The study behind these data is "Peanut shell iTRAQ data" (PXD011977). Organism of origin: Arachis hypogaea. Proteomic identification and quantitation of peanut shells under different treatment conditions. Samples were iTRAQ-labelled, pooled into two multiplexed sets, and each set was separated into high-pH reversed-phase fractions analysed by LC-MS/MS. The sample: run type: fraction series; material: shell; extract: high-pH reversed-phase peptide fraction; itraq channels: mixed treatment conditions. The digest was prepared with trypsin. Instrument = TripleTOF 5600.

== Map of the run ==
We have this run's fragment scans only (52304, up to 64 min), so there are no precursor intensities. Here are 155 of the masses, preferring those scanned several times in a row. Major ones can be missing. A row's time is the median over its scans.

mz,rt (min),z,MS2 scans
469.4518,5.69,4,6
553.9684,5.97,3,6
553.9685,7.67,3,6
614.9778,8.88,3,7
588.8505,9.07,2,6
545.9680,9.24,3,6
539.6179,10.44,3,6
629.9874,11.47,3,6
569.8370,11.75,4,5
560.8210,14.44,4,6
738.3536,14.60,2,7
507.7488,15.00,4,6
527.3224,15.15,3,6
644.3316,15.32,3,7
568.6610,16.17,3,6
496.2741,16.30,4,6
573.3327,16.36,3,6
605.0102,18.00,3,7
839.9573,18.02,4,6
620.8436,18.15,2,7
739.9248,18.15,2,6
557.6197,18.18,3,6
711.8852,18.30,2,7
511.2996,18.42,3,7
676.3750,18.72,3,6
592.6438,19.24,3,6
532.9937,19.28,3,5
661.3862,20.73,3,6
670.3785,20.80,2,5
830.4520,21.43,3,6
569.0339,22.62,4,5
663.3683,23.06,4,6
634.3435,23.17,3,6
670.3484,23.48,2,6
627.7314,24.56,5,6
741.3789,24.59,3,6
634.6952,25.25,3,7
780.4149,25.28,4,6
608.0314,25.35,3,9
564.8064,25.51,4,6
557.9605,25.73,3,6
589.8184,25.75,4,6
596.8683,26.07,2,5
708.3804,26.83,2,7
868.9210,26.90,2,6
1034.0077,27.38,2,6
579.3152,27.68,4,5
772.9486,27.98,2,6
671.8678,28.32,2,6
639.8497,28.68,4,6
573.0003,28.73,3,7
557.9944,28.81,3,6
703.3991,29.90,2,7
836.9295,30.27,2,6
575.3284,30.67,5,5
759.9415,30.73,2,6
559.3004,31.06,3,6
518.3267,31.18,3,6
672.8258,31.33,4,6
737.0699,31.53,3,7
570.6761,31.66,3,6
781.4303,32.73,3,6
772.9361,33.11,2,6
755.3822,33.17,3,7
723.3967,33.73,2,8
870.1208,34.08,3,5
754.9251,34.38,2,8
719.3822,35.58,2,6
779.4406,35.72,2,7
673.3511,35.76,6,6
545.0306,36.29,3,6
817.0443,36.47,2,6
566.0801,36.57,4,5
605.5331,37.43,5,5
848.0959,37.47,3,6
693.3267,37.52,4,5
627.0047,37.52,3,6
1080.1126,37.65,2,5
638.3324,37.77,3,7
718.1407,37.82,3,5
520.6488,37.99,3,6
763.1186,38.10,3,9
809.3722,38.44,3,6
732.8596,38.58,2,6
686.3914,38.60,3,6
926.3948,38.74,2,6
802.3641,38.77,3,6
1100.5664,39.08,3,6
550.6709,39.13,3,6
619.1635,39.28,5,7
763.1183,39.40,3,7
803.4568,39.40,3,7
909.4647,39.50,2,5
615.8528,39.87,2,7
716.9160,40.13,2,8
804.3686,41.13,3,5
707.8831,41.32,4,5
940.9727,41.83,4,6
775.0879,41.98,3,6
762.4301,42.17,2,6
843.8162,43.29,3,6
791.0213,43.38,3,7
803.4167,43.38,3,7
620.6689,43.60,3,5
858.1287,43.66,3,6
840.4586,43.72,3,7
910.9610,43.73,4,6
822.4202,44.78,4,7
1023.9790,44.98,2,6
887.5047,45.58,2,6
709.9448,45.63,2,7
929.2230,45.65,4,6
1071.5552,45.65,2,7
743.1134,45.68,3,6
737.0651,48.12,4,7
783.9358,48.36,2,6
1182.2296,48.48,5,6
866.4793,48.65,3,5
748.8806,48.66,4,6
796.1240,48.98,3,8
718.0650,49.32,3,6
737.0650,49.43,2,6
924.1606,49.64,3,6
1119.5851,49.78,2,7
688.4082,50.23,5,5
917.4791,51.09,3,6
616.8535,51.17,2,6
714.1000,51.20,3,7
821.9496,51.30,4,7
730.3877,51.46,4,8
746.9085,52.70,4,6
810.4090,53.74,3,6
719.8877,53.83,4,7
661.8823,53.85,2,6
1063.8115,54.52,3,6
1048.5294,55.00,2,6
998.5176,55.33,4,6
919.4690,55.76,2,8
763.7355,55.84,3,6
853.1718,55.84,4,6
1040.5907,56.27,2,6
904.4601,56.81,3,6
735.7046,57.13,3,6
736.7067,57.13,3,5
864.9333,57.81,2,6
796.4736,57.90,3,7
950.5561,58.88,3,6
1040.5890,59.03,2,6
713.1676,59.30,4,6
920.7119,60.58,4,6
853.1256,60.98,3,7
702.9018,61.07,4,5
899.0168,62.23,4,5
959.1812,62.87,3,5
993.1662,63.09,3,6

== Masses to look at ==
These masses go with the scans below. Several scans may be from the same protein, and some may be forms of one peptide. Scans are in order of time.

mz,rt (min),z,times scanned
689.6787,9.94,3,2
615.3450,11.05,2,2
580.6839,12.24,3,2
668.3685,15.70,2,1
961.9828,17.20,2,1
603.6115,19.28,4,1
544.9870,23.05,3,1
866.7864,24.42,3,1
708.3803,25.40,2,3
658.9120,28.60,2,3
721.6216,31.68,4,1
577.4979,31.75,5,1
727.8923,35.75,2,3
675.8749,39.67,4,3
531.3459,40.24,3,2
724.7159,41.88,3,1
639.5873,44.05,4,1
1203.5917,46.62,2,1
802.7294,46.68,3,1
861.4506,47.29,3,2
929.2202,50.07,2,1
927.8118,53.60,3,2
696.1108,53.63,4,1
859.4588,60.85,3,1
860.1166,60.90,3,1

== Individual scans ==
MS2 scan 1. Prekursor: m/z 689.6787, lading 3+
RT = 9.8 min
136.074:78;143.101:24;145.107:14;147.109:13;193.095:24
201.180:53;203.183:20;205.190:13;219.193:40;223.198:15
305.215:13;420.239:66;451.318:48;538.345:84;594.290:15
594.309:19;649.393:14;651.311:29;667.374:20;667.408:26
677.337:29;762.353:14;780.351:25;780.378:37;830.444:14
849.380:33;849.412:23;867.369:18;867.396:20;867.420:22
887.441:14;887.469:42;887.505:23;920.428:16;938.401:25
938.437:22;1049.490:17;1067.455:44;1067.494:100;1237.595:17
What it could be:
1) (+304.21)-DSSGESAELGYESK(+304.21) | 99%
Peak identities:
136.074:78 = imm. Y;143.101:24 = ?;145.107:14 = ?;147.109:13 = ?;193.095:24 = ?
201.180:53 = ?;203.183:20 = ?;205.190:13 = ?;219.193:40 = ?;223.198:15 = ?
305.215:13 = intact tag;420.239:66 = b1+;451.318:48 = y1+;538.345:84 = y2+;594.290:15 = ?
594.309:19 = b3+;649.393:14 = y3-H2O+;651.311:29 = ?;667.374:20 = ?;667.408:26 = ?
677.337:29 = ?;762.353:14 = b5-H2O+;780.351:25 = ?;780.378:37 = b5+;830.444:14 = y4+
849.380:33 = b6-H2O+;849.412:23 = ?;867.369:18 = ?;867.396:20 = b6+;867.420:22 = ?
887.441:14 = ?;887.469:42 = y5+;887.505:23 = ?;920.428:16 = b7-H2O+;938.401:25 = ?
938.437:22 = b7+;1049.490:17 = b8-H2O+;1067.455:44 = ?;1067.494:100 = b8+;1237.595:17 = b10+

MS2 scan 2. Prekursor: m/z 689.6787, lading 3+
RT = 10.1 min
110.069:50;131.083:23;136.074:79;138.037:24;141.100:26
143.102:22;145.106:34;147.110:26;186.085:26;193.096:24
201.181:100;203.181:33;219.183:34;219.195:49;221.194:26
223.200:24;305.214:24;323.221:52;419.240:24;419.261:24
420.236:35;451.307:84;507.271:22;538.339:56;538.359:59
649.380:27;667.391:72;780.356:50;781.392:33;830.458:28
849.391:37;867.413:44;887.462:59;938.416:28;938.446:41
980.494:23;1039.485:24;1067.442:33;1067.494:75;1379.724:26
Same precursor as scan 1 and at about the same time. Shared peaks include scan 1's b1+, b6+, b7+, b8+, y2+, y4+ and y5+.
What it could be:
1) (+304.21)-DSSGESAELGYESK(+304.21) | 99%
Peak identities:
110.069:50 = ?;131.083:23 = ?;136.074:79 = imm. Y;138.037:24 = ?;141.100:26 = ?
143.102:22 = ?;145.106:34 = ?;147.110:26 = ?;186.085:26 = ?;193.096:24 = ?
201.181:100 = ?;203.181:33 = ?;219.183:34 = ?;219.195:49 = ?;221.194:26 = ?
223.200:24 = ?;305.214:24 = intact tag;323.221:52 = ?;419.240:24 = ?;419.261:24 = ?
420.236:35 = b1+;451.307:84 = ?;507.271:22 = b2+;538.339:56 = ?;538.359:59 = y2+
649.380:27 = y3-H2O+;667.391:72 = y3+;780.356:50 = b5+;781.392:33 = ?;830.458:28 = y4+
849.391:37 = b6-H2O+;867.413:44 = b6+;887.462:59 = y5+;938.416:28 = ?;938.446:41 = b7+
980.494:23 = ?;1039.485:24 = a8+;1067.442:33 = ?;1067.494:75 = b8+;1379.724:26 = ?

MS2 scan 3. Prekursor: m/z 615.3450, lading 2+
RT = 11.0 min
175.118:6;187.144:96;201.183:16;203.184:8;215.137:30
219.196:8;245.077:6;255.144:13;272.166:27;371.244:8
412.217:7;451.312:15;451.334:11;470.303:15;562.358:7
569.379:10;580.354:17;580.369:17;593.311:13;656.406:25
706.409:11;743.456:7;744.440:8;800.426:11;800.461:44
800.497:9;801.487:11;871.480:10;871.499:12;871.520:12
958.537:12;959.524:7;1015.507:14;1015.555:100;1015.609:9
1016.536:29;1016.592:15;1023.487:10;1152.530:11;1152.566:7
What it could be:
1) TLGSAGSSVVVPR | 99%
Peak identities:
175.118:6 = y1+;187.144:96 = a2+;201.183:16 = ?;203.184:8 = ?;215.137:30 = b2+
219.196:8 = ?;245.077:6 = ?;255.144:13 = y2-NH3+;272.166:27 = b3+;371.244:8 = y3+
412.217:7 = b5-H2O+;451.312:15 = ?;451.334:11 = ?;470.303:15 = y4+;562.358:7 = ?
569.379:10 = y5+;580.354:17 = ?;580.369:17 = ?;593.311:13 = ?;656.406:25 = y6+
706.409:11 = ?;743.456:7 = y7+;744.440:8 = ?;800.426:11 = ?;800.461:44 = y8+
800.497:9 = ?;801.487:11 = ?;871.480:10 = ?;871.499:12 = y9+;871.520:12 = ?
958.537:12 = b11+;959.524:7 = ?;1015.507:14 = ?;1015.555:100 = y11+;1015.609:9 = ?
1016.536:29 = ?;1016.592:15 = ?;1023.487:10 = ?;1152.530:11 = ?;1152.566:7 = ?

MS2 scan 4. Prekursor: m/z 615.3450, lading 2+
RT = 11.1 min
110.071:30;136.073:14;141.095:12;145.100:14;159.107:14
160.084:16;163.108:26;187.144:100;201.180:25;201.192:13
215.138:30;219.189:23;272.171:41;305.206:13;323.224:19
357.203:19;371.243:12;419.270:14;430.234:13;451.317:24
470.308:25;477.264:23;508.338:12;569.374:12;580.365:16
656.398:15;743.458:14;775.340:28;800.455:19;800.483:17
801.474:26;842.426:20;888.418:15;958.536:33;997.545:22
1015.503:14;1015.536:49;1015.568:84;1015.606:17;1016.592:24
Same precursor as scan 3 and at about the same time. The peaks in common include scan 3's b2+, b11+, y3+, y4+, y5+, y6+, y8+ and y11+.
What it could be:
1) TLGSAGSSVVVPR | 99%
Peak identities:
110.071:30 = ?;136.073:14 = ?;141.095:12 = ?;145.100:14 = ?;159.107:14 = ?
160.084:16 = ?;163.108:26 = ?;187.144:100 = a2+;201.180:25 = ?;201.192:13 = ?
215.138:30 = b2+;219.189:23 = ?;272.171:41 = y2+;305.206:13 = ?;323.224:19 = ?
357.203:19 = ?;371.243:12 = y3+;419.270:14 = ?;430.234:13 = b5+;451.317:24 = ?
470.308:25 = y4+;477.264:23 = ?;508.338:12 = ?;569.374:12 = y5+;580.365:16 = ?
656.398:15 = y6+;743.458:14 = ?;775.340:28 = ?;800.455:19 = y8+;800.483:17 = ?
801.474:26 = ?;842.426:20 = ?;888.418:15 = ?;958.536:33 = b11+;997.545:22 = y11-H2O+
1015.503:14 = ?;1015.536:49 = ?;1015.568:84 = y11+;1015.606:17 = ?;1016.592:24 = ?

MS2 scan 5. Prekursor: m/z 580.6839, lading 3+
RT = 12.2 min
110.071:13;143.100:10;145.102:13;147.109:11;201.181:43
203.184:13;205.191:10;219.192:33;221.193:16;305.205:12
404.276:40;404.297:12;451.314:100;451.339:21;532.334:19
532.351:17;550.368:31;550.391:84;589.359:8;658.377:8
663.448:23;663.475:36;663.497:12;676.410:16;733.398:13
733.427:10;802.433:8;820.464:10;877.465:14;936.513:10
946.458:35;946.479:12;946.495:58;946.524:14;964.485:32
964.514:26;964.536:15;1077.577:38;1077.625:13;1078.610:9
What it could be:
1) (+304.21)-VQGSGSGSIIVK(+304.21) | 99%
Peak identities:
110.071:13 = ?;143.100:10 = ?;145.102:13 = ?;147.109:11 = ?;201.181:43 = ?
203.184:13 = ?;205.191:10 = ?;219.192:33 = ?;221.193:16 = ?;305.205:12 = ?
404.276:40 = b1+;404.297:12 = ?;451.314:100 = y1+;451.339:21 = ?;532.334:19 = b2+
532.351:17 = ?;550.368:31 = ?;550.391:84 = y2+;589.359:8 = b3+;658.377:8 = b4-H2O+
663.448:23 = ?;663.475:36 = y3+;663.497:12 = ?;676.410:16 = ?;733.398:13 = ?
733.427:10 = b5+;802.433:8 = b6-H2O+;820.464:10 = ?;877.465:14 = b7+;936.513:10 = ?
946.458:35 = ?;946.479:12 = ?;946.495:58 = b8-H2O+;946.524:14 = ?;964.485:32 = ?
964.514:26 = b8+;964.536:15 = ?;1077.577:38 = b9+;1077.625:13 = ?;1078.610:9 = ?

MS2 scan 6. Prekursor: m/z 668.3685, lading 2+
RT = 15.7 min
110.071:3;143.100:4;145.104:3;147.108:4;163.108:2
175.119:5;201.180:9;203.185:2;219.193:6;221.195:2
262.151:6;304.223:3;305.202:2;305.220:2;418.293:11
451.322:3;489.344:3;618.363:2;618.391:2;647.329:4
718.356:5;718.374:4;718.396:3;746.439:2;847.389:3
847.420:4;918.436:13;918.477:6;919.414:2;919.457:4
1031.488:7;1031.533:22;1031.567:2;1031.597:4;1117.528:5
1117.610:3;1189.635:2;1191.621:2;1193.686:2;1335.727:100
What it could be:
1) (+304.21)-LAEAGMNVAR | 99%
Peak identities:
110.071:3 = ?;143.100:4 = ?;145.104:3 = ?;147.108:4 = ?;163.108:2 = ?
175.119:5 = y1+;201.180:9 = ?;203.185:2 = ?;219.193:6 = ?;221.195:2 = ?
262.151:6 = ?;304.223:3 = ?;305.202:2 = ?;305.220:2 = ?;418.293:11 = b1+
451.322:3 = ?;489.344:3 = b2+;618.363:2 = ?;618.391:2 = ?;647.329:4 = y6+
718.356:5 = ?;718.374:4 = y7+;718.396:3 = ?;746.439:2 = b5+;847.389:3 = ?
847.420:4 = y8+;918.436:13 = y9+;918.477:6 = ?;919.414:2 = ?;919.457:4 = ?
1031.488:7 = ?;1031.533:22 = ?;1031.567:2 = ?;1031.597:4 = ?;1117.528:5 = ?
1117.610:3 = ?;1189.635:2 = ?;1191.621:2 = ?;1193.686:2 = ?;1335.727:100 = ?

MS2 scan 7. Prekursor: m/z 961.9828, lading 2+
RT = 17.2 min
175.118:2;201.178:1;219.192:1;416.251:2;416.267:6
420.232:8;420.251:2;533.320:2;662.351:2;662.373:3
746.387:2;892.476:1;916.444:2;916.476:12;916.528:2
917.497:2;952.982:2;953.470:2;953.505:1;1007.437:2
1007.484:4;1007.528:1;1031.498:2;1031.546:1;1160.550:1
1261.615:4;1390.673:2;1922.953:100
What it could be:
1) (+304.21)-DLETEDGLTNDQLR | 99%
Peak identities:
175.118:2 = y1+;201.178:1 = ?;219.192:1 = ?;416.251:2 = ?;416.267:6 = y3+
420.232:8 = b1+;420.251:2 = ?;533.320:2 = b2+;662.351:2 = ?;662.373:3 = b3+
746.387:2 = y6+;892.476:1 = ?;916.444:2 = ?;916.476:12 = y8+;916.528:2 = ?
917.497:2 = ?;952.982:2 = prec-H2O++;953.470:2 = prec-NH3++;953.505:1 = ?;1007.437:2 = ?
1007.484:4 = b6+;1007.528:1 = ?;1031.498:2 = y9+;1031.546:1 = ?;1160.550:1 = y10+
1261.615:4 = y11+;1390.673:2 = ?;1922.953:100 = prec+

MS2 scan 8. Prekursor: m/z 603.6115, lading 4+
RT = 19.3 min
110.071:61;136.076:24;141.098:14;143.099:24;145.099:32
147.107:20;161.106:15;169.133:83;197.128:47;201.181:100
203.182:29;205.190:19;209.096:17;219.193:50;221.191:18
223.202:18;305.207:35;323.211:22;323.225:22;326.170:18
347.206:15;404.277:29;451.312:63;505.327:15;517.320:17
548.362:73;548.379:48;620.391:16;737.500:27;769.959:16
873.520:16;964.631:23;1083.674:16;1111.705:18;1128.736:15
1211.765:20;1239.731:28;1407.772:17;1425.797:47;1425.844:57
What it could be:
1) (+304.21)-K(+304.21)IGGFQEGIPVEPK(+304.21) | 99%
Peak identities:
110.071:61 = ?;136.076:24 = ?;141.098:14 = ?;143.099:24 = ?;145.099:32 = ?
147.107:20 = ?;161.106:15 = ?;169.133:83 = ?;197.128:47 = ?;201.181:100 = ?
203.182:29 = ?;205.190:19 = ?;209.096:17 = ?;219.193:50 = ?;221.191:18 = ?
223.202:18 = ?;305.207:35 = ?;323.211:22 = ?;323.225:22 = ?;326.170:18 = internal PVE
347.206:15 = ?;404.277:29 = ?;451.312:63 = y1+;505.327:15 = ?;517.320:17 = ?
548.362:73 = ?;548.379:48 = y2+;620.391:16 = b6++;737.500:27 = b1+;769.959:16 = b9++
873.520:16 = y5+;964.631:23 = b4+;1083.674:16 = ?;1111.705:18 = b5+;1128.736:15 = ?
1211.765:20 = ?;1239.731:28 = ?;1407.772:17 = ?;1425.797:47 = ?;1425.844:57 = b8+

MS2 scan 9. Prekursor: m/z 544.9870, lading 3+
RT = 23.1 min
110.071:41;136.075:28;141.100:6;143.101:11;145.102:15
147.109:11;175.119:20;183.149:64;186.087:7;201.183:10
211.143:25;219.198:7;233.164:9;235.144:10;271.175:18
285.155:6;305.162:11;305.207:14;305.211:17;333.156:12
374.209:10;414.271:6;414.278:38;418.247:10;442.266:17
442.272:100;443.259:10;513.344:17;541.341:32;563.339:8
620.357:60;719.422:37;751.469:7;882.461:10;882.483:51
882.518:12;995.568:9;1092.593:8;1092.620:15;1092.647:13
What it could be:
1) (+304.21)-HVPIYVGGAFIR | 99%
Peak identities:
110.071:41 = imm. H;136.075:28 = imm. Y;141.100:6 = ?;143.101:11 = ?;145.102:15 = ?
147.109:11 = ?;175.119:20 = y1+;183.149:64 = internal PI-CO;186.087:7 = internal GGA;201.183:10 = ?
211.143:25 = internal PI;219.198:7 = ?;233.164:9 = ?;235.144:10 = ?;271.175:18 = b2++
285.155:6 = internal VGGA;305.162:11 = ?;305.207:14 = ?;305.211:17 = intact tag;333.156:12 = internal GGAF
374.209:10 = internal PIY;414.271:6 = ?;414.278:38 = a1+;418.247:10 = y3-NH3+;442.266:17 = ?
442.272:100 = b1+;443.259:10 = ?;513.344:17 = a2+;541.341:32 = b2+;563.339:8 = y5+
620.357:60 = y6+;719.422:37 = y7+;751.469:7 = b4+;882.461:10 = ?;882.483:51 = y8+
882.518:12 = ?;995.568:9 = y9+;1092.593:8 = ?;1092.620:15 = y10+;1092.647:13 = ?

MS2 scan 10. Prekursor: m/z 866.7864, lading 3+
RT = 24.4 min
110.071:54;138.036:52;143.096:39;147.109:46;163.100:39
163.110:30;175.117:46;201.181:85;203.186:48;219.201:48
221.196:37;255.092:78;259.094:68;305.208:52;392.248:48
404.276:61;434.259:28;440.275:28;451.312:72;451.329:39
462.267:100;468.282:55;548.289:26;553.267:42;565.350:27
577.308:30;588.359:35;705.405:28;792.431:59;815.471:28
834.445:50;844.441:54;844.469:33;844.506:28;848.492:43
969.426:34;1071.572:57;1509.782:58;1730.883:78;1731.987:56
What it could be:
1) (+304.21)-SPVSGNVGSPPGSVDIPAVN(+0.98)SSIR | 70%
Peak identities:
110.071:54 = ?;138.036:52 = ?;143.096:39 = ?;147.109:46 = ?;163.100:39 = ?
163.110:30 = ?;175.117:46 = y1+;201.181:85 = ?;203.186:48 = ?;219.201:48 = ?
221.196:37 = ?;255.092:78 = ?;259.094:68 = ?;305.208:52 = intact tag;392.248:48 = b1+
404.276:61 = ?;434.259:28 = ?;440.275:28 = ?;451.312:72 = ?;451.329:39 = ?
462.267:100 = y4+;468.282:55 = ?;548.289:26 = ?;553.267:42 = ?;565.350:27 = ?
577.308:30 = y11-H2O++;588.359:35 = b3+;705.405:28 = ?;792.431:59 = ?;815.471:28 = ?
834.445:50 = ?;844.441:54 = y8+;844.469:33 = ?;844.506:28 = ?;848.492:43 = ?
969.426:34 = ?;1071.572:57 = b9-H2O+;1509.782:58 = y15+;1730.883:78 = ?;1731.987:56 = ?

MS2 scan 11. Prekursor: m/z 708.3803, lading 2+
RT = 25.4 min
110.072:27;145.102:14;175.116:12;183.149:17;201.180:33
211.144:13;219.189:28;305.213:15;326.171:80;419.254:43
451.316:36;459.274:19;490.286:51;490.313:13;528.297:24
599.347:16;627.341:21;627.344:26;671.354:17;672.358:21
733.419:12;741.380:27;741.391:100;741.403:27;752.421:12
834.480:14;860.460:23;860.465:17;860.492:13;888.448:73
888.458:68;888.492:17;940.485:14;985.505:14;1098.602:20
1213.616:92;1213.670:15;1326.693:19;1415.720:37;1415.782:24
What it could be:
1) (+304.21)-NAHNFPLDLA | 99%
Peak identities:
110.072:27 = imm. H;145.102:14 = ?;175.116:12 = ?;183.149:17 = internal PL-CO;201.180:33 = ?
211.144:13 = internal PL;219.189:28 = ?;305.213:15 = ?;326.171:80 = ?;419.254:43 = b1+
451.316:36 = ?;459.274:19 = ?;490.286:51 = b2+;490.313:13 = ?;528.297:24 = y5+
599.347:16 = a3+;627.341:21 = ?;627.344:26 = b3+;671.354:17 = ?;672.358:21 = ?
733.419:12 = ?;741.380:27 = ?;741.391:100 = b4+;741.403:27 = ?;752.421:12 = ?
834.480:14 = ?;860.460:23 = a5+;860.465:17 = ?;860.492:13 = ?;888.448:73 = ?
888.458:68 = b5+;888.492:17 = ?;940.485:14 = ?;985.505:14 = b6+;1098.602:20 = b7+
1213.616:92 = b8+;1213.670:15 = ?;1326.693:19 = b9+;1415.720:37 = ?;1415.782:24 = ?

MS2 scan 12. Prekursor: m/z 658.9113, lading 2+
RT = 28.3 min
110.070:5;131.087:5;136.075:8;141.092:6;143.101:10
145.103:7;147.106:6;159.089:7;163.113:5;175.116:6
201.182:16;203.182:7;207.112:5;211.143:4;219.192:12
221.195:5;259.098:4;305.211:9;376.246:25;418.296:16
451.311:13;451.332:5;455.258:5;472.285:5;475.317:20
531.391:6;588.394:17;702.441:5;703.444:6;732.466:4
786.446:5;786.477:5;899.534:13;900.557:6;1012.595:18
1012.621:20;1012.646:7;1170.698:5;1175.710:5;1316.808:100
What it could be:
1) (+304.21)-LLSNIPISR | 75%
Peak identities:
110.070:5 = ?;131.087:5 = ?;136.075:8 = ?;141.092:6 = ?;143.101:10 = ?
145.103:7 = ?;147.106:6 = ?;159.089:7 = ?;163.113:5 = ?;175.116:6 = y1+
201.182:16 = ?;203.182:7 = ?;207.112:5 = ?;211.143:4 = ?;219.192:12 = ?
221.195:5 = ?;259.098:4 = ?;305.211:9 = intact tag;376.246:25 = ?;418.296:16 = b1+
451.311:13 = ?;451.332:5 = ?;455.258:5 = y4-NH3+;472.285:5 = y4+;475.317:20 = ?
531.391:6 = b2+;588.394:17 = ?;702.441:5 = ?;703.444:6 = ?;732.466:4 = b4+
786.446:5 = y7+;786.477:5 = ?;899.534:13 = y8+;900.557:6 = ?;1012.595:18 = ?
1012.621:20 = ?;1012.646:7 = ?;1170.698:5 = ?;1175.710:5 = ?;1316.808:100 = ?

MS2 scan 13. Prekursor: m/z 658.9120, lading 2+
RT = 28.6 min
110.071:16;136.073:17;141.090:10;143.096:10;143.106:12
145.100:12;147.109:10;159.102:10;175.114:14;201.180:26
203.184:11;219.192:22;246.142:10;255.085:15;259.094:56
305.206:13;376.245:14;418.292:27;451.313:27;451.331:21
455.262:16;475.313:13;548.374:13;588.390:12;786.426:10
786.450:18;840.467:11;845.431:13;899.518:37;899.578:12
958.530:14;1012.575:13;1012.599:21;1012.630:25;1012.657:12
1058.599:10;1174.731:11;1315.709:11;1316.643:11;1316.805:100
What it could be:
1) (+304.21)-ILSVPLSQR | 30%
2) (+304.21)-LLSNIPISR | 20%
The evidence is split between these peptides.
Peak identities (first sequence):
110.071:16 = ?;136.073:17 = ?;141.090:10 = ?;143.096:10 = ?;143.106:12 = ?
145.100:12 = ?;147.109:10 = ?;159.102:10 = ?;175.114:14 = ?;201.180:26 = ?
203.184:11 = ?;219.192:22 = ?;246.142:10 = ?;255.085:15 = ?;259.094:56 = ?
305.206:13 = ?;376.245:14 = ?;418.292:27 = b1+;451.313:27 = ?;451.331:21 = ?
455.262:16 = ?;475.313:13 = ?;548.374:13 = ?;588.390:12 = ?;786.426:10 = ?
786.450:18 = y7+;840.467:11 = ?;845.431:13 = ?;899.518:37 = y8+;899.578:12 = ?
958.530:14 = ?;1012.575:13 = ?;1012.599:21 = ?;1012.630:25 = ?;1012.657:12 = ?
1058.599:10 = ?;1174.731:11 = ?;1315.709:11 = ?;1316.643:11 = ?;1316.805:100 = ?

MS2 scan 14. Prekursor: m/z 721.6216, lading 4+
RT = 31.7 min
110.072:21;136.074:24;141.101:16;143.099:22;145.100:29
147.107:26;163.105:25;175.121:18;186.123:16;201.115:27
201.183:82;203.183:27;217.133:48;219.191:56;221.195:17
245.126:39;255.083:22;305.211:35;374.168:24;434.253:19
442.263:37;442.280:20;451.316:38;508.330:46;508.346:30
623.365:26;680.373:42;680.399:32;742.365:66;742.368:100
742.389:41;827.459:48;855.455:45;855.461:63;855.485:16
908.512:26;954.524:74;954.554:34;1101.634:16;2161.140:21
What it could be:
1) (+304.21)-HAGGDIVFGSGSPFENVDLGN(+0.98)GK(+304.21) | 90%
Peak identities:
110.072:21 = imm. H;136.074:24 = ?;141.101:16 = ?;143.099:22 = ?;145.100:29 = ?
147.107:26 = ?;163.105:25 = ?;175.121:18 = ?;186.123:16 = ?;201.115:27 = ?
201.183:82 = ?;203.183:27 = ?;217.133:48 = ?;219.191:56 = ?;221.195:17 = ?
245.126:39 = ?;255.083:22 = ?;305.211:35 = intact tag;374.168:24 = internal PFE;434.253:19 = ?
442.263:37 = b1+;442.280:20 = ?;451.316:38 = y1+;508.330:46 = ?;508.346:30 = y2+
623.365:26 = y3+;680.373:42 = ?;680.399:32 = y4+;742.365:66 = ?;742.368:100 = b5+
742.389:41 = ?;827.459:48 = ?;855.455:45 = ?;855.461:63 = b6+;855.485:16 = ?
908.512:26 = y6+;954.524:74 = b7+;954.554:34 = ?;1101.634:16 = ?;2161.140:21 = ?

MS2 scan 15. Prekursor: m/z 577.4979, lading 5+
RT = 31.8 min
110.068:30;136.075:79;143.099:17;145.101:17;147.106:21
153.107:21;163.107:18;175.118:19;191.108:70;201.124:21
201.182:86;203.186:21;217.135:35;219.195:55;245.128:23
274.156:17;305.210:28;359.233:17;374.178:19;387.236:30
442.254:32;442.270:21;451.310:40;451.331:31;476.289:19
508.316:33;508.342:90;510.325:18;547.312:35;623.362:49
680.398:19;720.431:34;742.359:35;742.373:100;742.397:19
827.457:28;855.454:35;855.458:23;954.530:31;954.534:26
Same neutral mass as scan 14, at another charge and at about the same time. The peaks in common include scan 14's b1+, b5+, b6+, b7+, y1+, y2+ and y3+.
What it could be:
1) (+304.21)-HAGGDIVFGSGSPFENVDLGN(+0.98)GK(+304.21) | 85%
Peak identities:
110.068:30 = ?;136.075:79 = ?;143.099:17 = ?;145.101:17 = ?;147.106:21 = ?
153.107:21 = ?;163.107:18 = ?;175.118:19 = ?;191.108:70 = ?;201.124:21 = ?
201.182:86 = ?;203.186:21 = ?;217.135:35 = ?;219.195:55 = ?;245.128:23 = ?
274.156:17 = ?;305.210:28 = intact tag;359.233:17 = ?;374.178:19 = ?;387.236:30 = ?
442.254:32 = ?;442.270:21 = b1+;451.310:40 = y1+;451.331:31 = ?;476.289:19 = ?
508.316:33 = ?;508.342:90 = y2+;510.325:18 = ?;547.312:35 = ?;623.362:49 = y3+
680.398:19 = ?;720.431:34 = ?;742.359:35 = ?;742.373:100 = b5+;742.397:19 = ?
827.457:28 = ?;855.454:35 = ?;855.458:23 = b6+;954.530:31 = b7+;954.534:26 = ?

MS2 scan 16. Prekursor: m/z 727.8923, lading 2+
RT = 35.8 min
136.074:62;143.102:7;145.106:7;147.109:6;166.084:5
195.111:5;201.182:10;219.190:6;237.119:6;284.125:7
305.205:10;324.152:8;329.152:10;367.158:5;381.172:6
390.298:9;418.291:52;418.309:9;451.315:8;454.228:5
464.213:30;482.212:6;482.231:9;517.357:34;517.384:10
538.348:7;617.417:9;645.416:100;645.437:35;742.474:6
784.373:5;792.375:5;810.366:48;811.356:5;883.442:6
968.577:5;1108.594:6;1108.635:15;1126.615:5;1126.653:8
What it could be:
1) (+304.21)-LVQPPEGTYF | 99%
Peak identities:
136.074:62 = imm. Y;143.102:7 = ?;145.106:7 = ?;147.109:6 = ?;166.084:5 = y1+
195.111:5 = internal PP;201.182:10 = ?;219.190:6 = ?;237.119:6 = ?;284.125:7 = internal PEG
305.205:10 = ?;324.152:8 = internal PPE;329.152:10 = y2+;367.158:5 = ?;381.172:6 = ?
390.298:9 = a1+;418.291:52 = b1+;418.309:9 = ?;451.315:8 = ?;454.228:5 = ?
464.213:30 = ?;482.212:6 = ?;482.231:9 = ?;517.357:34 = b2+;517.384:10 = ?
538.348:7 = ?;617.417:9 = a3+;645.416:100 = b3+;645.437:35 = ?;742.474:6 = b4+
784.373:5 = ?;792.375:5 = ?;810.366:48 = y7+;811.356:5 = ?;883.442:6 = ?
968.577:5 = b6+;1108.594:6 = ?;1108.635:15 = b8-H2O+;1126.615:5 = ?;1126.653:8 = b8+

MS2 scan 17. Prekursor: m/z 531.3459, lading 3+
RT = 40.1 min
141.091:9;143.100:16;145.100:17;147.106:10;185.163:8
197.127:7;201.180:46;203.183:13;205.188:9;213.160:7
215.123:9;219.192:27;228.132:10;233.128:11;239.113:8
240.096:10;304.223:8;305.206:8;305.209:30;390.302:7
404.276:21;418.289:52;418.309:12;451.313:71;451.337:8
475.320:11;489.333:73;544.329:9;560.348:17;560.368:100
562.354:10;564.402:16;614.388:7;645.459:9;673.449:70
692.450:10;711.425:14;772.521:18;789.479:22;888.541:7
What it could be:
1) (+304.21)-IAALVQQIK(+304.21) | 99%
Peak identities:
141.091:9 = ?;143.100:16 = ?;145.100:17 = ?;147.106:10 = ?;185.163:8 = internal LV-CO
197.127:7 = ?;201.180:46 = ?;203.183:13 = ?;205.188:9 = ?;213.160:7 = internal LV
215.123:9 = ?;219.192:27 = ?;228.132:10 = internal VQ;233.128:11 = ?;239.113:8 = ?
240.096:10 = ?;304.223:8 = ?;305.206:8 = ?;305.209:30 = intact tag;390.302:7 = a1+
404.276:21 = ?;418.289:52 = b1+;418.309:12 = ?;451.313:71 = y1+;451.337:8 = ?
475.320:11 = ?;489.333:73 = b2+;544.329:9 = ?;560.348:17 = ?;560.368:100 = b3+
562.354:10 = ?;564.402:16 = y2+;614.388:7 = ?;645.459:9 = a4+;673.449:70 = b4+
692.450:10 = y3+;711.425:14 = ?;772.521:18 = b5+;789.479:22 = ?;888.541:7 = ?

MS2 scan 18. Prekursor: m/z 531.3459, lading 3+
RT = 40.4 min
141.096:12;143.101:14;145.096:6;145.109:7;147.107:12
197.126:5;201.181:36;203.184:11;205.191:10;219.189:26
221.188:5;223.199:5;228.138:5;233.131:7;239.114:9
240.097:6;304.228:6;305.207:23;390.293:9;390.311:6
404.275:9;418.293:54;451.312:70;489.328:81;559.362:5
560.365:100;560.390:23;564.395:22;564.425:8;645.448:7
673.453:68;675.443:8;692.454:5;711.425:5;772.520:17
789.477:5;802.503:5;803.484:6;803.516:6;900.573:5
The same precursor as scan 17 and at about the same time. Shared peaks include that scan's b1+, b2+, b3+, b4+, b5+, y1+, y2+ and y3+.
What it could be:
1) (+304.21)-IAALVQQIK(+304.21) | 99%
Peak identities:
141.096:12 = ?;143.101:14 = ?;145.096:6 = ?;145.109:7 = ?;147.107:12 = ?
197.126:5 = ?;201.181:36 = ?;203.184:11 = ?;205.191:10 = ?;219.189:26 = ?
221.188:5 = ?;223.199:5 = ?;228.138:5 = ?;233.131:7 = ?;239.114:9 = ?
240.097:6 = ?;304.228:6 = ?;305.207:23 = intact tag;390.293:9 = a1+;390.311:6 = ?
404.275:9 = ?;418.293:54 = b1+;451.312:70 = y1+;489.328:81 = b2+;559.362:5 = ?
560.365:100 = b3+;560.390:23 = ?;564.395:22 = y2+;564.425:8 = ?;645.448:7 = ?
673.453:68 = b4+;675.443:8 = ?;692.454:5 = y3+;711.425:5 = ?;772.520:17 = b5+
789.477:5 = ?;802.503:5 = y4-H2O+;803.484:6 = y4-NH3+;803.516:6 = ?;900.573:5 = b6+

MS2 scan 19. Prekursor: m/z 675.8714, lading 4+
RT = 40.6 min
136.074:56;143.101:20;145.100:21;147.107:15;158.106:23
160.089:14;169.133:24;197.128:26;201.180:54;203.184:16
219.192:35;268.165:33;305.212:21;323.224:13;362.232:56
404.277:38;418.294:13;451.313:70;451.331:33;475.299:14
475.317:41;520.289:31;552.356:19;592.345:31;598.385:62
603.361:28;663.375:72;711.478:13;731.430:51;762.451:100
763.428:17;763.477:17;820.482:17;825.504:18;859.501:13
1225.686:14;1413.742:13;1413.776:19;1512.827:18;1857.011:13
What it could be:
1) (+304.21)-GLQQLGDTAVGMWSK(+304.21)PTFR | 90%
Peak identities:
136.074:56 = ?;143.101:20 = ?;145.100:21 = ?;147.107:15 = ?;158.106:23 = ?
160.089:14 = ?;169.133:24 = ?;197.128:26 = ?;201.180:54 = ?;203.184:16 = ?
219.192:35 = ?;268.165:33 = ?;305.212:21 = intact tag;323.224:13 = ?;362.232:56 = b1+
404.277:38 = ?;418.294:13 = ?;451.313:70 = ?;451.331:33 = ?;475.299:14 = ?
475.317:41 = b2+;520.289:31 = y4+;552.356:19 = ?;592.345:31 = ?;598.385:62 = ?
603.361:28 = ?;663.375:72 = ?;711.478:13 = ?;731.430:51 = b4+;762.451:100 = ?
763.428:17 = ?;763.477:17 = ?;820.482:17 = ?;825.504:18 = ?;859.501:13 = ?
1225.686:14 = y7+;1413.742:13 = ?;1413.776:19 = y9+;1512.827:18 = y10+;1857.011:13 = ?

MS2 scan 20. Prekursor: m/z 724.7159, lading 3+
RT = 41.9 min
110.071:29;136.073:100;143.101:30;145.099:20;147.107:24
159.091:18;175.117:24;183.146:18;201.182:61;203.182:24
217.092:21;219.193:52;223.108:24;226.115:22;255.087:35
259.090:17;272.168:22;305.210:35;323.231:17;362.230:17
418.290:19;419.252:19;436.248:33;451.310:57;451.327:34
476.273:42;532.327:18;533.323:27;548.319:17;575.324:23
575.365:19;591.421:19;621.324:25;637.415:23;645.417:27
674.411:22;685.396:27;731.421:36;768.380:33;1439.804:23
What it could be:
1) (+304.21)-MQGFLQSDYLHLYPR | 90%
Peak identities:
110.071:29 = imm. H;136.073:100 = imm. Y;143.101:30 = ?;145.099:20 = ?;147.107:24 = ?
159.091:18 = ?;175.117:24 = y1+;183.146:18 = ?;201.182:61 = ?;203.182:24 = ?
217.092:21 = ?;219.193:52 = ?;223.108:24 = ?;226.115:22 = ?;255.087:35 = ?
259.090:17 = ?;272.168:22 = y2+;305.210:35 = intact tag;323.231:17 = ?;362.230:17 = ?
418.290:19 = ?;419.252:19 = ?;436.248:33 = b1+;451.310:57 = ?;451.327:34 = ?
476.273:42 = ?;532.327:18 = ?;533.323:27 = ?;548.319:17 = y4+;575.324:23 = ?
575.365:19 = ?;591.421:19 = ?;621.324:25 = b3+;637.415:23 = ?;645.417:27 = ?
674.411:22 = ?;685.396:27 = ?;731.421:36 = ?;768.380:33 = b4+;1439.804:23 = ?

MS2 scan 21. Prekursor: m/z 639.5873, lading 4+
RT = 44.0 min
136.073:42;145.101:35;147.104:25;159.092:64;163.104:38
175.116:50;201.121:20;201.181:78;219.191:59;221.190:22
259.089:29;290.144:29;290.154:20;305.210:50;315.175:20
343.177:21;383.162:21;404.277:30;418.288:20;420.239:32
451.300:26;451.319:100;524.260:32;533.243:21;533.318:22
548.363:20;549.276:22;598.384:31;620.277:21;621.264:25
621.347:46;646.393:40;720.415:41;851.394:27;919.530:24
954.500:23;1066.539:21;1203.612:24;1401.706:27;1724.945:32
What it could be: unknown

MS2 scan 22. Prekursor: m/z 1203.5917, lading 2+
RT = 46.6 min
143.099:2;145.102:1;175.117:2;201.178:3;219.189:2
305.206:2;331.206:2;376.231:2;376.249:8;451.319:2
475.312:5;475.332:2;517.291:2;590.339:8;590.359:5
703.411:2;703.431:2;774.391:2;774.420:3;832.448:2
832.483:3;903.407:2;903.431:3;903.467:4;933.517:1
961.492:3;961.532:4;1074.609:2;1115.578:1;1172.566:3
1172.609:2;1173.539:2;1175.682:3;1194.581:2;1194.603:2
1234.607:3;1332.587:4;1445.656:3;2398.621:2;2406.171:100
What it could be:
1) (+304.21)-AVDIEELC(+57.02)GPDEAWWGVR | 99%
Peak identities:
143.099:2 = ?;145.102:1 = ?;175.117:2 = y1+;201.178:3 = ?;219.189:2 = ?
305.206:2 = ?;331.206:2 = y3+;376.231:2 = ?;376.249:8 = b1+;451.319:2 = ?
475.312:5 = b2+;475.332:2 = ?;517.291:2 = y4+;590.339:8 = b3+;590.359:5 = ?
703.411:2 = ?;703.431:2 = b4+;774.391:2 = y6+;774.420:3 = ?;832.448:2 = ?
832.483:3 = b5+;903.407:2 = ?;903.431:3 = y7+;903.467:4 = ?;933.517:1 = a6+
961.492:3 = ?;961.532:4 = b6+;1074.609:2 = b7+;1115.578:1 = ?;1172.566:3 = y10+
1172.609:2 = ?;1173.539:2 = ?;1175.682:3 = ?;1194.581:2 = prec-H2O++;1194.603:2 = ?
1234.607:3 = b8+;1332.587:4 = y11+;1445.656:3 = y12+;2398.621:2 = ?;2406.171:100 = prec+

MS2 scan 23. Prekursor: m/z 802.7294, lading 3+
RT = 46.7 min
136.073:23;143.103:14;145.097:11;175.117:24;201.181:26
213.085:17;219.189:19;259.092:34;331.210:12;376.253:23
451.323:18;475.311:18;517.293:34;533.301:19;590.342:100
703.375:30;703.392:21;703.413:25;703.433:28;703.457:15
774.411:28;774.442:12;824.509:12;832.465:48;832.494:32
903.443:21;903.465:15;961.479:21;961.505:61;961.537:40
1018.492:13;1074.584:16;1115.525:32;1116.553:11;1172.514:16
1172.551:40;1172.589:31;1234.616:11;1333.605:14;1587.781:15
The same neutral mass as scan 22, at another charge and at about the same time. Recurring here: scan 22's b4+, b5+, b8+, y1+, y3+, y4+, y7+ and y10+.
What it could be:
1) (+304.21)-AVDIEELC(+57.02)GPDEAWWGVR | 99%
Peak identities:
136.073:23 = ?;143.103:14 = ?;145.097:11 = ?;175.117:24 = y1+;201.181:26 = ?
213.085:17 = internal PD;219.189:19 = ?;259.092:34 = internal EE;331.210:12 = y3+;376.253:23 = b1+
451.323:18 = ?;475.311:18 = b2+;517.293:34 = y4+;533.301:19 = ?;590.342:100 = b3+
703.375:30 = y5+;703.392:21 = ?;703.413:25 = ?;703.433:28 = b4+;703.457:15 = ?
774.411:28 = y6+;774.442:12 = ?;824.509:12 = ?;832.465:48 = b5+;832.494:32 = ?
903.443:21 = y7+;903.465:15 = ?;961.479:21 = ?;961.505:61 = b6+;961.537:40 = ?
1018.492:13 = y8+;1074.584:16 = b7+;1115.525:32 = y9+;1116.553:11 = ?;1172.514:16 = ?
1172.551:40 = y10+;1172.589:31 = ?;1234.616:11 = b8+;1333.605:14 = ?;1587.781:15 = ?

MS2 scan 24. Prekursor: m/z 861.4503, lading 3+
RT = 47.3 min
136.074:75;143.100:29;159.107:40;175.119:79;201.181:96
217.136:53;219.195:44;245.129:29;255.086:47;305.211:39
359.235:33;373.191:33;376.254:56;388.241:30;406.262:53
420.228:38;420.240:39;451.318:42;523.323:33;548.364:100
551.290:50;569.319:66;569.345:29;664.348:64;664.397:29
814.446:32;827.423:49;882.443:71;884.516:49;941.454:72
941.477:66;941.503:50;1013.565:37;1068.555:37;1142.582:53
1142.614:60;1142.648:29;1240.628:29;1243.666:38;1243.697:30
What it could be:
1) (+304.21)-DMLYNVAEVTEEGQQIVIAR | 99%
Peak identities:
136.074:75 = imm. Y;143.100:29 = ?;159.107:40 = ?;175.119:79 = y1+;201.181:96 = ?
217.136:53 = ?;219.195:44 = ?;245.129:29 = ?;255.086:47 = ?;305.211:39 = intact tag
359.235:33 = y3+;373.191:33 = ?;376.254:56 = ?;388.241:30 = ?;406.262:53 = ?
420.228:38 = ?;420.240:39 = b1+;451.318:42 = ?;523.323:33 = ?;548.364:100 = ?
551.290:50 = b2+;569.319:66 = ?;569.345:29 = ?;664.348:64 = ?;664.397:29 = ?
814.446:32 = ?;827.423:49 = b4+;882.443:71 = ?;884.516:49 = y8+;941.454:72 = ?
941.477:66 = b5+;941.503:50 = ?;1013.565:37 = y9+;1068.555:37 = ?;1142.582:53 = ?
1142.614:60 = y10+;1142.648:29 = ?;1240.628:29 = b8+;1243.666:38 = y11+;1243.697:30 = ?

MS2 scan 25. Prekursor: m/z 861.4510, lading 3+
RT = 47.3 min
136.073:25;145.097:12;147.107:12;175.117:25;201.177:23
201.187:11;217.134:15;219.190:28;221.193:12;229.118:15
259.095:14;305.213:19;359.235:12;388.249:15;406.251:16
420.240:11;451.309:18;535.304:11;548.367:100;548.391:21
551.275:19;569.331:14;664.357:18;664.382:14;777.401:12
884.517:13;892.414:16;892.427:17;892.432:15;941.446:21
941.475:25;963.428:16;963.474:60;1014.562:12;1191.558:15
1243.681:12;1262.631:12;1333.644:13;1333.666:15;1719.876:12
The same precursor as scan 24 and at about the same time. Recurring here: scan 24's b1+, b5+, y1+, y3+, y8+ and y11+.
What it could be:
1) (+304.21)-DMLYNVAEVTEEGQQIVIAR | 90%
Peak identities:
136.073:25 = imm. Y;145.097:12 = ?;147.107:12 = ?;175.117:25 = y1+;201.177:23 = ?
201.187:11 = ?;217.134:15 = ?;219.190:28 = ?;221.193:12 = ?;229.118:15 = ?
259.095:14 = ?;305.213:19 = ?;359.235:12 = y3+;388.249:15 = ?;406.251:16 = ?
420.240:11 = b1+;451.309:18 = ?;535.304:11 = ?;548.367:100 = ?;548.391:21 = ?
551.275:19 = b2+;569.331:14 = ?;664.357:18 = b3+;664.382:14 = ?;777.401:12 = ?
884.517:13 = y8+;892.414:16 = ?;892.427:17 = ?;892.432:15 = ?;941.446:21 = ?
941.475:25 = b5+;963.428:16 = ?;963.474:60 = ?;1014.562:12 = ?;1191.558:15 = ?
1243.681:12 = y11+;1262.631:12 = ?;1333.644:13 = ?;1333.666:15 = ?;1719.876:12 = ?

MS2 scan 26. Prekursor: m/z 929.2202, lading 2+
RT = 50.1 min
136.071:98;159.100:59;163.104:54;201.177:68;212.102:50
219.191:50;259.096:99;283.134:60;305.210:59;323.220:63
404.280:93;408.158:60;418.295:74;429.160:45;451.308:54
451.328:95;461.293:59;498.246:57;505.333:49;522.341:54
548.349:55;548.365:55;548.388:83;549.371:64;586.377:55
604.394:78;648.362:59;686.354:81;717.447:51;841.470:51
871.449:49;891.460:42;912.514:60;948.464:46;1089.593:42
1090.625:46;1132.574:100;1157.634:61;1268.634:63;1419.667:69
What it could be: unassigned

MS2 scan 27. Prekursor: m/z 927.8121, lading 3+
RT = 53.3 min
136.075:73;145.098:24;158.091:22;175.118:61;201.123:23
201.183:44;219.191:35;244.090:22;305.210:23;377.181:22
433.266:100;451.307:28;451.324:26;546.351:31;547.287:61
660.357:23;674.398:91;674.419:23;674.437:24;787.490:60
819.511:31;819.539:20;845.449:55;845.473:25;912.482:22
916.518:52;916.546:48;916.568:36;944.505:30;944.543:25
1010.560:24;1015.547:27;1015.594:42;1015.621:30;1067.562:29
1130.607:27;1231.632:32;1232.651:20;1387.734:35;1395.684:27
What it could be:
1) (+304.21)-QLQIEVDQEYSEAVNAIGLSDR | 99%
Peak identities:
136.075:73 = imm. Y;145.098:24 = ?;158.091:22 = y1-NH3+;175.118:61 = y1+;201.123:23 = internal LS
201.183:44 = ?;219.191:35 = ?;244.090:22 = internal DQ;305.210:23 = intact tag;377.181:22 = y3+
433.266:100 = b1+;451.307:28 = ?;451.324:26 = ?;546.351:31 = b2+;547.287:61 = y5+
660.357:23 = y6+;674.398:91 = ?;674.419:23 = b3+;674.437:24 = ?;787.490:60 = b4+
819.511:31 = ?;819.539:20 = ?;845.449:55 = y8+;845.473:25 = ?;912.482:22 = ?
916.518:52 = ?;916.546:48 = b5+;916.568:36 = ?;944.505:30 = y9+;944.543:25 = ?
1010.560:24 = ?;1015.547:27 = y10+;1015.594:42 = ?;1015.621:30 = b6+;1067.562:29 = ?
1130.607:27 = ?;1231.632:32 = y12+;1232.651:20 = ?;1387.734:35 = b9+;1395.684:27 = ?

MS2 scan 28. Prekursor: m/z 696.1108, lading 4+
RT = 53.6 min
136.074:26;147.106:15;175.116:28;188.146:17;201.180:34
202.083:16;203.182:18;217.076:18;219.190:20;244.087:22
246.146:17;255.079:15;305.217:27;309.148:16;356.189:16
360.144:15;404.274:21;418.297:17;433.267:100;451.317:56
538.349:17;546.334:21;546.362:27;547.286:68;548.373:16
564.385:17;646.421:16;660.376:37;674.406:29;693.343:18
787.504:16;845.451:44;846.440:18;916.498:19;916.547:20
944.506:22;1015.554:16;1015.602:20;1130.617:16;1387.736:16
The same neutral mass as scan 27, in a different charge state and at about the same time. The peaks in common include scan 27's b5+, b6+, b9+, y1+, y5+, y8+, y9+ and y10+.
What it could be:
1) (+304.21)-QLQIEVDQEYSEAVNAIGLSDR | 99%
Peak identities:
136.074:26 = imm. Y;147.106:15 = ?;175.116:28 = y1+;188.146:17 = ?;201.180:34 = ?
202.083:16 = ?;203.182:18 = ?;217.076:18 = ?;219.190:20 = ?;244.087:22 = ?
246.146:17 = ?;255.079:15 = ?;305.217:27 = ?;309.148:16 = ?;356.189:16 = ?
360.144:15 = y3-NH3+;404.274:21 = ?;418.297:17 = ?;433.267:100 = b1+;451.317:56 = ?
538.349:17 = ?;546.334:21 = ?;546.362:27 = b2+;547.286:68 = y5+;548.373:16 = ?
564.385:17 = ?;646.421:16 = a3+;660.376:37 = y6+;674.406:29 = b3+;693.343:18 = ?
787.504:16 = b4+;845.451:44 = y8+;846.440:18 = ?;916.498:19 = ?;916.547:20 = b5+
944.506:22 = y9+;1015.554:16 = y10+;1015.602:20 = b6+;1130.617:16 = b7+;1387.736:16 = b9+

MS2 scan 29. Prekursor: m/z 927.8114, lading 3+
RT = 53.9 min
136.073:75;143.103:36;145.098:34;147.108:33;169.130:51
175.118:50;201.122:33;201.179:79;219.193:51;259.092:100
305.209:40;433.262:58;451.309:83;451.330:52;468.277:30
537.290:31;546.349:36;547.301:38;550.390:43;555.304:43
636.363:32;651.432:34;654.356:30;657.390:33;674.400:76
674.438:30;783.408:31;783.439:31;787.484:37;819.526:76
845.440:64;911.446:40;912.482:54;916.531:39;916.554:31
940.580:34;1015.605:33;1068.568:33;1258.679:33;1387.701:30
Same neutral mass as scan 28, in a different charge state and at about the same time. Recurring here: scan 28's b1+, b2+, b3+, b5+, b6+, y1+ and y8+.
What it could be:
1) (+304.21)-QLQIEVDQEYSEAVNAIGLSDR | 90%
Peak identities:
136.073:75 = imm. Y;143.103:36 = ?;145.098:34 = ?;147.108:33 = ?;169.130:51 = ?
175.118:50 = y1+;201.122:33 = ?;201.179:79 = ?;219.193:51 = ?;259.092:100 = ?
305.209:40 = intact tag;433.262:58 = b1+;451.309:83 = ?;451.330:52 = ?;468.277:30 = ?
537.290:31 = ?;546.349:36 = b2+;547.301:38 = ?;550.390:43 = ?;555.304:43 = ?
636.363:32 = ?;651.432:34 = ?;654.356:30 = ?;657.390:33 = ?;674.400:76 = b3+
674.438:30 = ?;783.408:31 = ?;783.439:31 = ?;787.484:37 = b4+;819.526:76 = ?
845.440:64 = y8+;911.446:40 = ?;912.482:54 = ?;916.531:39 = b5+;916.554:31 = ?
940.580:34 = ?;1015.605:33 = b6+;1068.568:33 = ?;1258.679:33 = b8+;1387.701:30 = ?

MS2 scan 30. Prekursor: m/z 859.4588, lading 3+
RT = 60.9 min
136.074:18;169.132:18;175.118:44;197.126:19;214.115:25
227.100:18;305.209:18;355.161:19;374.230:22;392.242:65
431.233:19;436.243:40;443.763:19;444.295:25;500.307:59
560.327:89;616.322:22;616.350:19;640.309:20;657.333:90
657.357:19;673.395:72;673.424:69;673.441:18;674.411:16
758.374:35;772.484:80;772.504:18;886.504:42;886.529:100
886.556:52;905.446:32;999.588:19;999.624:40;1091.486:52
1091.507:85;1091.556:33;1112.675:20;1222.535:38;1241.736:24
What it could be:
1) (+304.21)-SPAIVNLLEIMGEFTPEQQR | 99%
Peak identities:
136.074:18 = ?;169.132:18 = ?;175.118:44 = y1+;197.126:19 = ?;214.115:25 = ?
227.100:18 = internal PE;305.209:18 = intact tag;355.161:19 = internal PEQ;374.230:22 = ?;392.242:65 = b1+
431.233:19 = y3+;436.243:40 = ?;443.763:19 = ?;444.295:25 = ?;500.307:59 = ?
560.327:89 = b3+;616.322:22 = ?;616.350:19 = ?;640.309:20 = y5-NH3+;657.333:90 = y5+
657.357:19 = ?;673.395:72 = ?;673.424:69 = b4+;673.441:18 = ?;674.411:16 = ?
758.374:35 = y6+;772.484:80 = b5+;772.504:18 = ?;886.504:42 = ?;886.529:100 = b6+
886.556:52 = ?;905.446:32 = y7+;999.588:19 = ?;999.624:40 = b7+;1091.486:52 = ?
1091.507:85 = y9+;1091.556:33 = ?;1112.675:20 = ?;1222.535:38 = y10+;1241.736:24 = b9+

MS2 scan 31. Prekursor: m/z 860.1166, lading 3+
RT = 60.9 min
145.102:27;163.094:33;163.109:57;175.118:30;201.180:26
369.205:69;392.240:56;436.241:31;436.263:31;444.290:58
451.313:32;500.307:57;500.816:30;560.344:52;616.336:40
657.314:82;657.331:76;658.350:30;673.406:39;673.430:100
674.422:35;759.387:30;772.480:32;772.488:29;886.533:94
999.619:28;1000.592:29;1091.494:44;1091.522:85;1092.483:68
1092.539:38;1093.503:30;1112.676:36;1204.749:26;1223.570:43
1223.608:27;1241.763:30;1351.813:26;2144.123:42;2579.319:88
What it could be:
1) (+304.21)-SPAIVNLLEIMGEFTPEQQ(+0.98)R as its M+1 isotope | 55%
2) (+304.21)-SPAIVNLLEIMGEFTPEQ(+0.98)QR as its M+1 isotope | 35%
Peak identities (first sequence):
145.102:27 = ?;163.094:33 = ?;163.109:57 = ?;175.118:30 = y1+;201.180:26 = ?
369.205:69 = ?;392.240:56 = b1+;436.241:31 = ?;436.263:31 = ?;444.290:58 = ?
451.313:32 = ?;500.307:57 = ?;500.816:30 = ?;560.344:52 = b3+;616.336:40 = ?
657.314:82 = ?;657.331:76 = ?;658.350:30 = ?;673.406:39 = ?;673.430:100 = b4+
674.422:35 = ?;759.387:30 = ?;772.480:32 = ?;772.488:29 = b5+;886.533:94 = b6+
999.619:28 = b7+;1000.592:29 = ?;1091.494:44 = ?;1091.522:85 = ?;1092.483:68 = y9+
1092.539:38 = ?;1093.503:30 = ?;1112.676:36 = b8+;1204.749:26 = ?;1223.570:43 = ?
1223.608:27 = ?;1241.763:30 = b9+;1351.813:26 = ?;2144.123:42 = ?;2579.319:88 = ?

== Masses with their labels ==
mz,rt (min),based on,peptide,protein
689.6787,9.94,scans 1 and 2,(+304.21)-DSSGESAELGYESK(+304.21),accA1
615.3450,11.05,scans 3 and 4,TLGSAGSSVVVPR,UBC core domain-containing protein (A0A445E7J6)
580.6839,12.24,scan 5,(+304.21)-VQGSGSGSIIVK(+304.21),Enoyl reductase (ER) domain-containing protein (A0A445D9V6)
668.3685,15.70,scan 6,(+304.21)-LAEAGMNVAR,Pyruvate kinase (A0A6B9VHT6)
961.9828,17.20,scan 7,(+304.21)-DLETEDGLTNDQLR,a variant or close relative of accA1
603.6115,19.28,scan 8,(+304.21)-K(+304.21)IGGFQEGIPVEPK(+304.21),accA1
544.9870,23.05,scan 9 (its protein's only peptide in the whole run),(+304.21)-HVPIYVGGAFIR,4-hydroxy-4-methyl-2-oxoglutarate aldolase (A0A445BAZ4) (rests on one peptide)
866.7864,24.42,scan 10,(+304.21)-SPVSGNVGSPPGSVDIPAVN(+0.98)SSIR (uncertain),"HECT-type E3 ubiquitin transferase (A0A445E3E8), if the peptide is right"
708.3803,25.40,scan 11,(+304.21)-NAHNFPLDLA,psbA
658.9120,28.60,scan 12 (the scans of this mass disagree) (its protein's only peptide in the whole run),(+304.21)-LLSNIPISR (uncertain),"ribose-phosphate diphosphokinase (A0A444Z755), if the peptide is right (rests on one peptide)"
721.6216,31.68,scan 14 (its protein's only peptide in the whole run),(+304.21)-HAGGDIVFGSGSPFENVDLGN(+0.98)GK(+304.21),Malic enzyme (A0A445ADN6) (rests on one peptide)
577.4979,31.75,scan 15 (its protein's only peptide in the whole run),(+304.21)-HAGGDIVFGSGSPFENVDLGN(+0.98)GK(+304.21),Malic enzyme (A0A445ADN6) (rests on one peptide)
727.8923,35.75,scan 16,(+304.21)-LVQPPEGTYF,UBC core domain-containing protein (A0A445E7J6)
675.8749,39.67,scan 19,(+304.21)-GLQQLGDTAVGMWSK(+304.21)PTFR,Pyruvate kinase (A0A6B9VHT6)
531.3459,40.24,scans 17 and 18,(+304.21)-IAALVQQIK(+304.21),accA1
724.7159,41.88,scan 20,(+304.21)-MQGFLQSDYLHLYPR,Enoyl reductase (ER) domain-containing protein (A0A445D9V6)
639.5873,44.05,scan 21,no label,-
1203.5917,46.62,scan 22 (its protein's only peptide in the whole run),(+304.21)-AVDIEELC(+57.02)GPDEAWWGVR,DNA-directed RNA polymerase subunit beta (A0A445CIE6) (rests on one peptide)
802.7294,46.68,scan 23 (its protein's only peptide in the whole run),(+304.21)-AVDIEELC(+57.02)GPDEAWWGVR,DNA-directed RNA polymerase subunit beta (A0A445CIE6) (rests on one peptide)
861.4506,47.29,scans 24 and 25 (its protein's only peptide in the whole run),(+304.21)-DMLYNVAEVTEEGQQIVIAR,OBG-type G domain-containing protein (A0A445AES3) (rests on one peptide)
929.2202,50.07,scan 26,no label,-
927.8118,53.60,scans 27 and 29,(+304.21)-QLQIEVDQEYSEAVNAIGLSDR,accA1
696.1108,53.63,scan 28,(+304.21)-QLQIEVDQEYSEAVNAIGLSDR,accA1
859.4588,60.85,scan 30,(+304.21)-SPAIVNLLEIMGEFTPEQQR,HECT-type E3 ubiquitin transferase (A0A445E3E8)
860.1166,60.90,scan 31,(+304.21)-SPAIVNLLEIMGEFTPEQQ(+0.98)R as its M+1 isotope (uncertain),HECT-type E3 ubiquitin transferase (A0A445E3E8)

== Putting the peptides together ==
- Scans 1, 2, 7, 8, 17, 18, 27, 28 and 29: 5 peptides of acetyl-CoA carboxytransferase (accA1, E6Y6R8) or of its close relatives.
- Scans 3, 4 and 16: 2 peptides of UBC core domain-containing protein (Ahy_A02g005656, A0A445E7J6). These scans cover residues 2-14 and 137-146 of its 146 residues.
- Scans 5 and 20: 2 peptides of Enoyl reductase (ER) domain-containing protein (Ahy_A04g017086, A0A445D9V6). These scans cover residues 40-51 and 285-299 of its 349 residues.
- Scans 6 and 19: 2 peptides of Pyruvate kinase (DS421_19g676130, A0A6B9VHT6). These scans cover residues 90-108 and 130-139 of its 578 residues.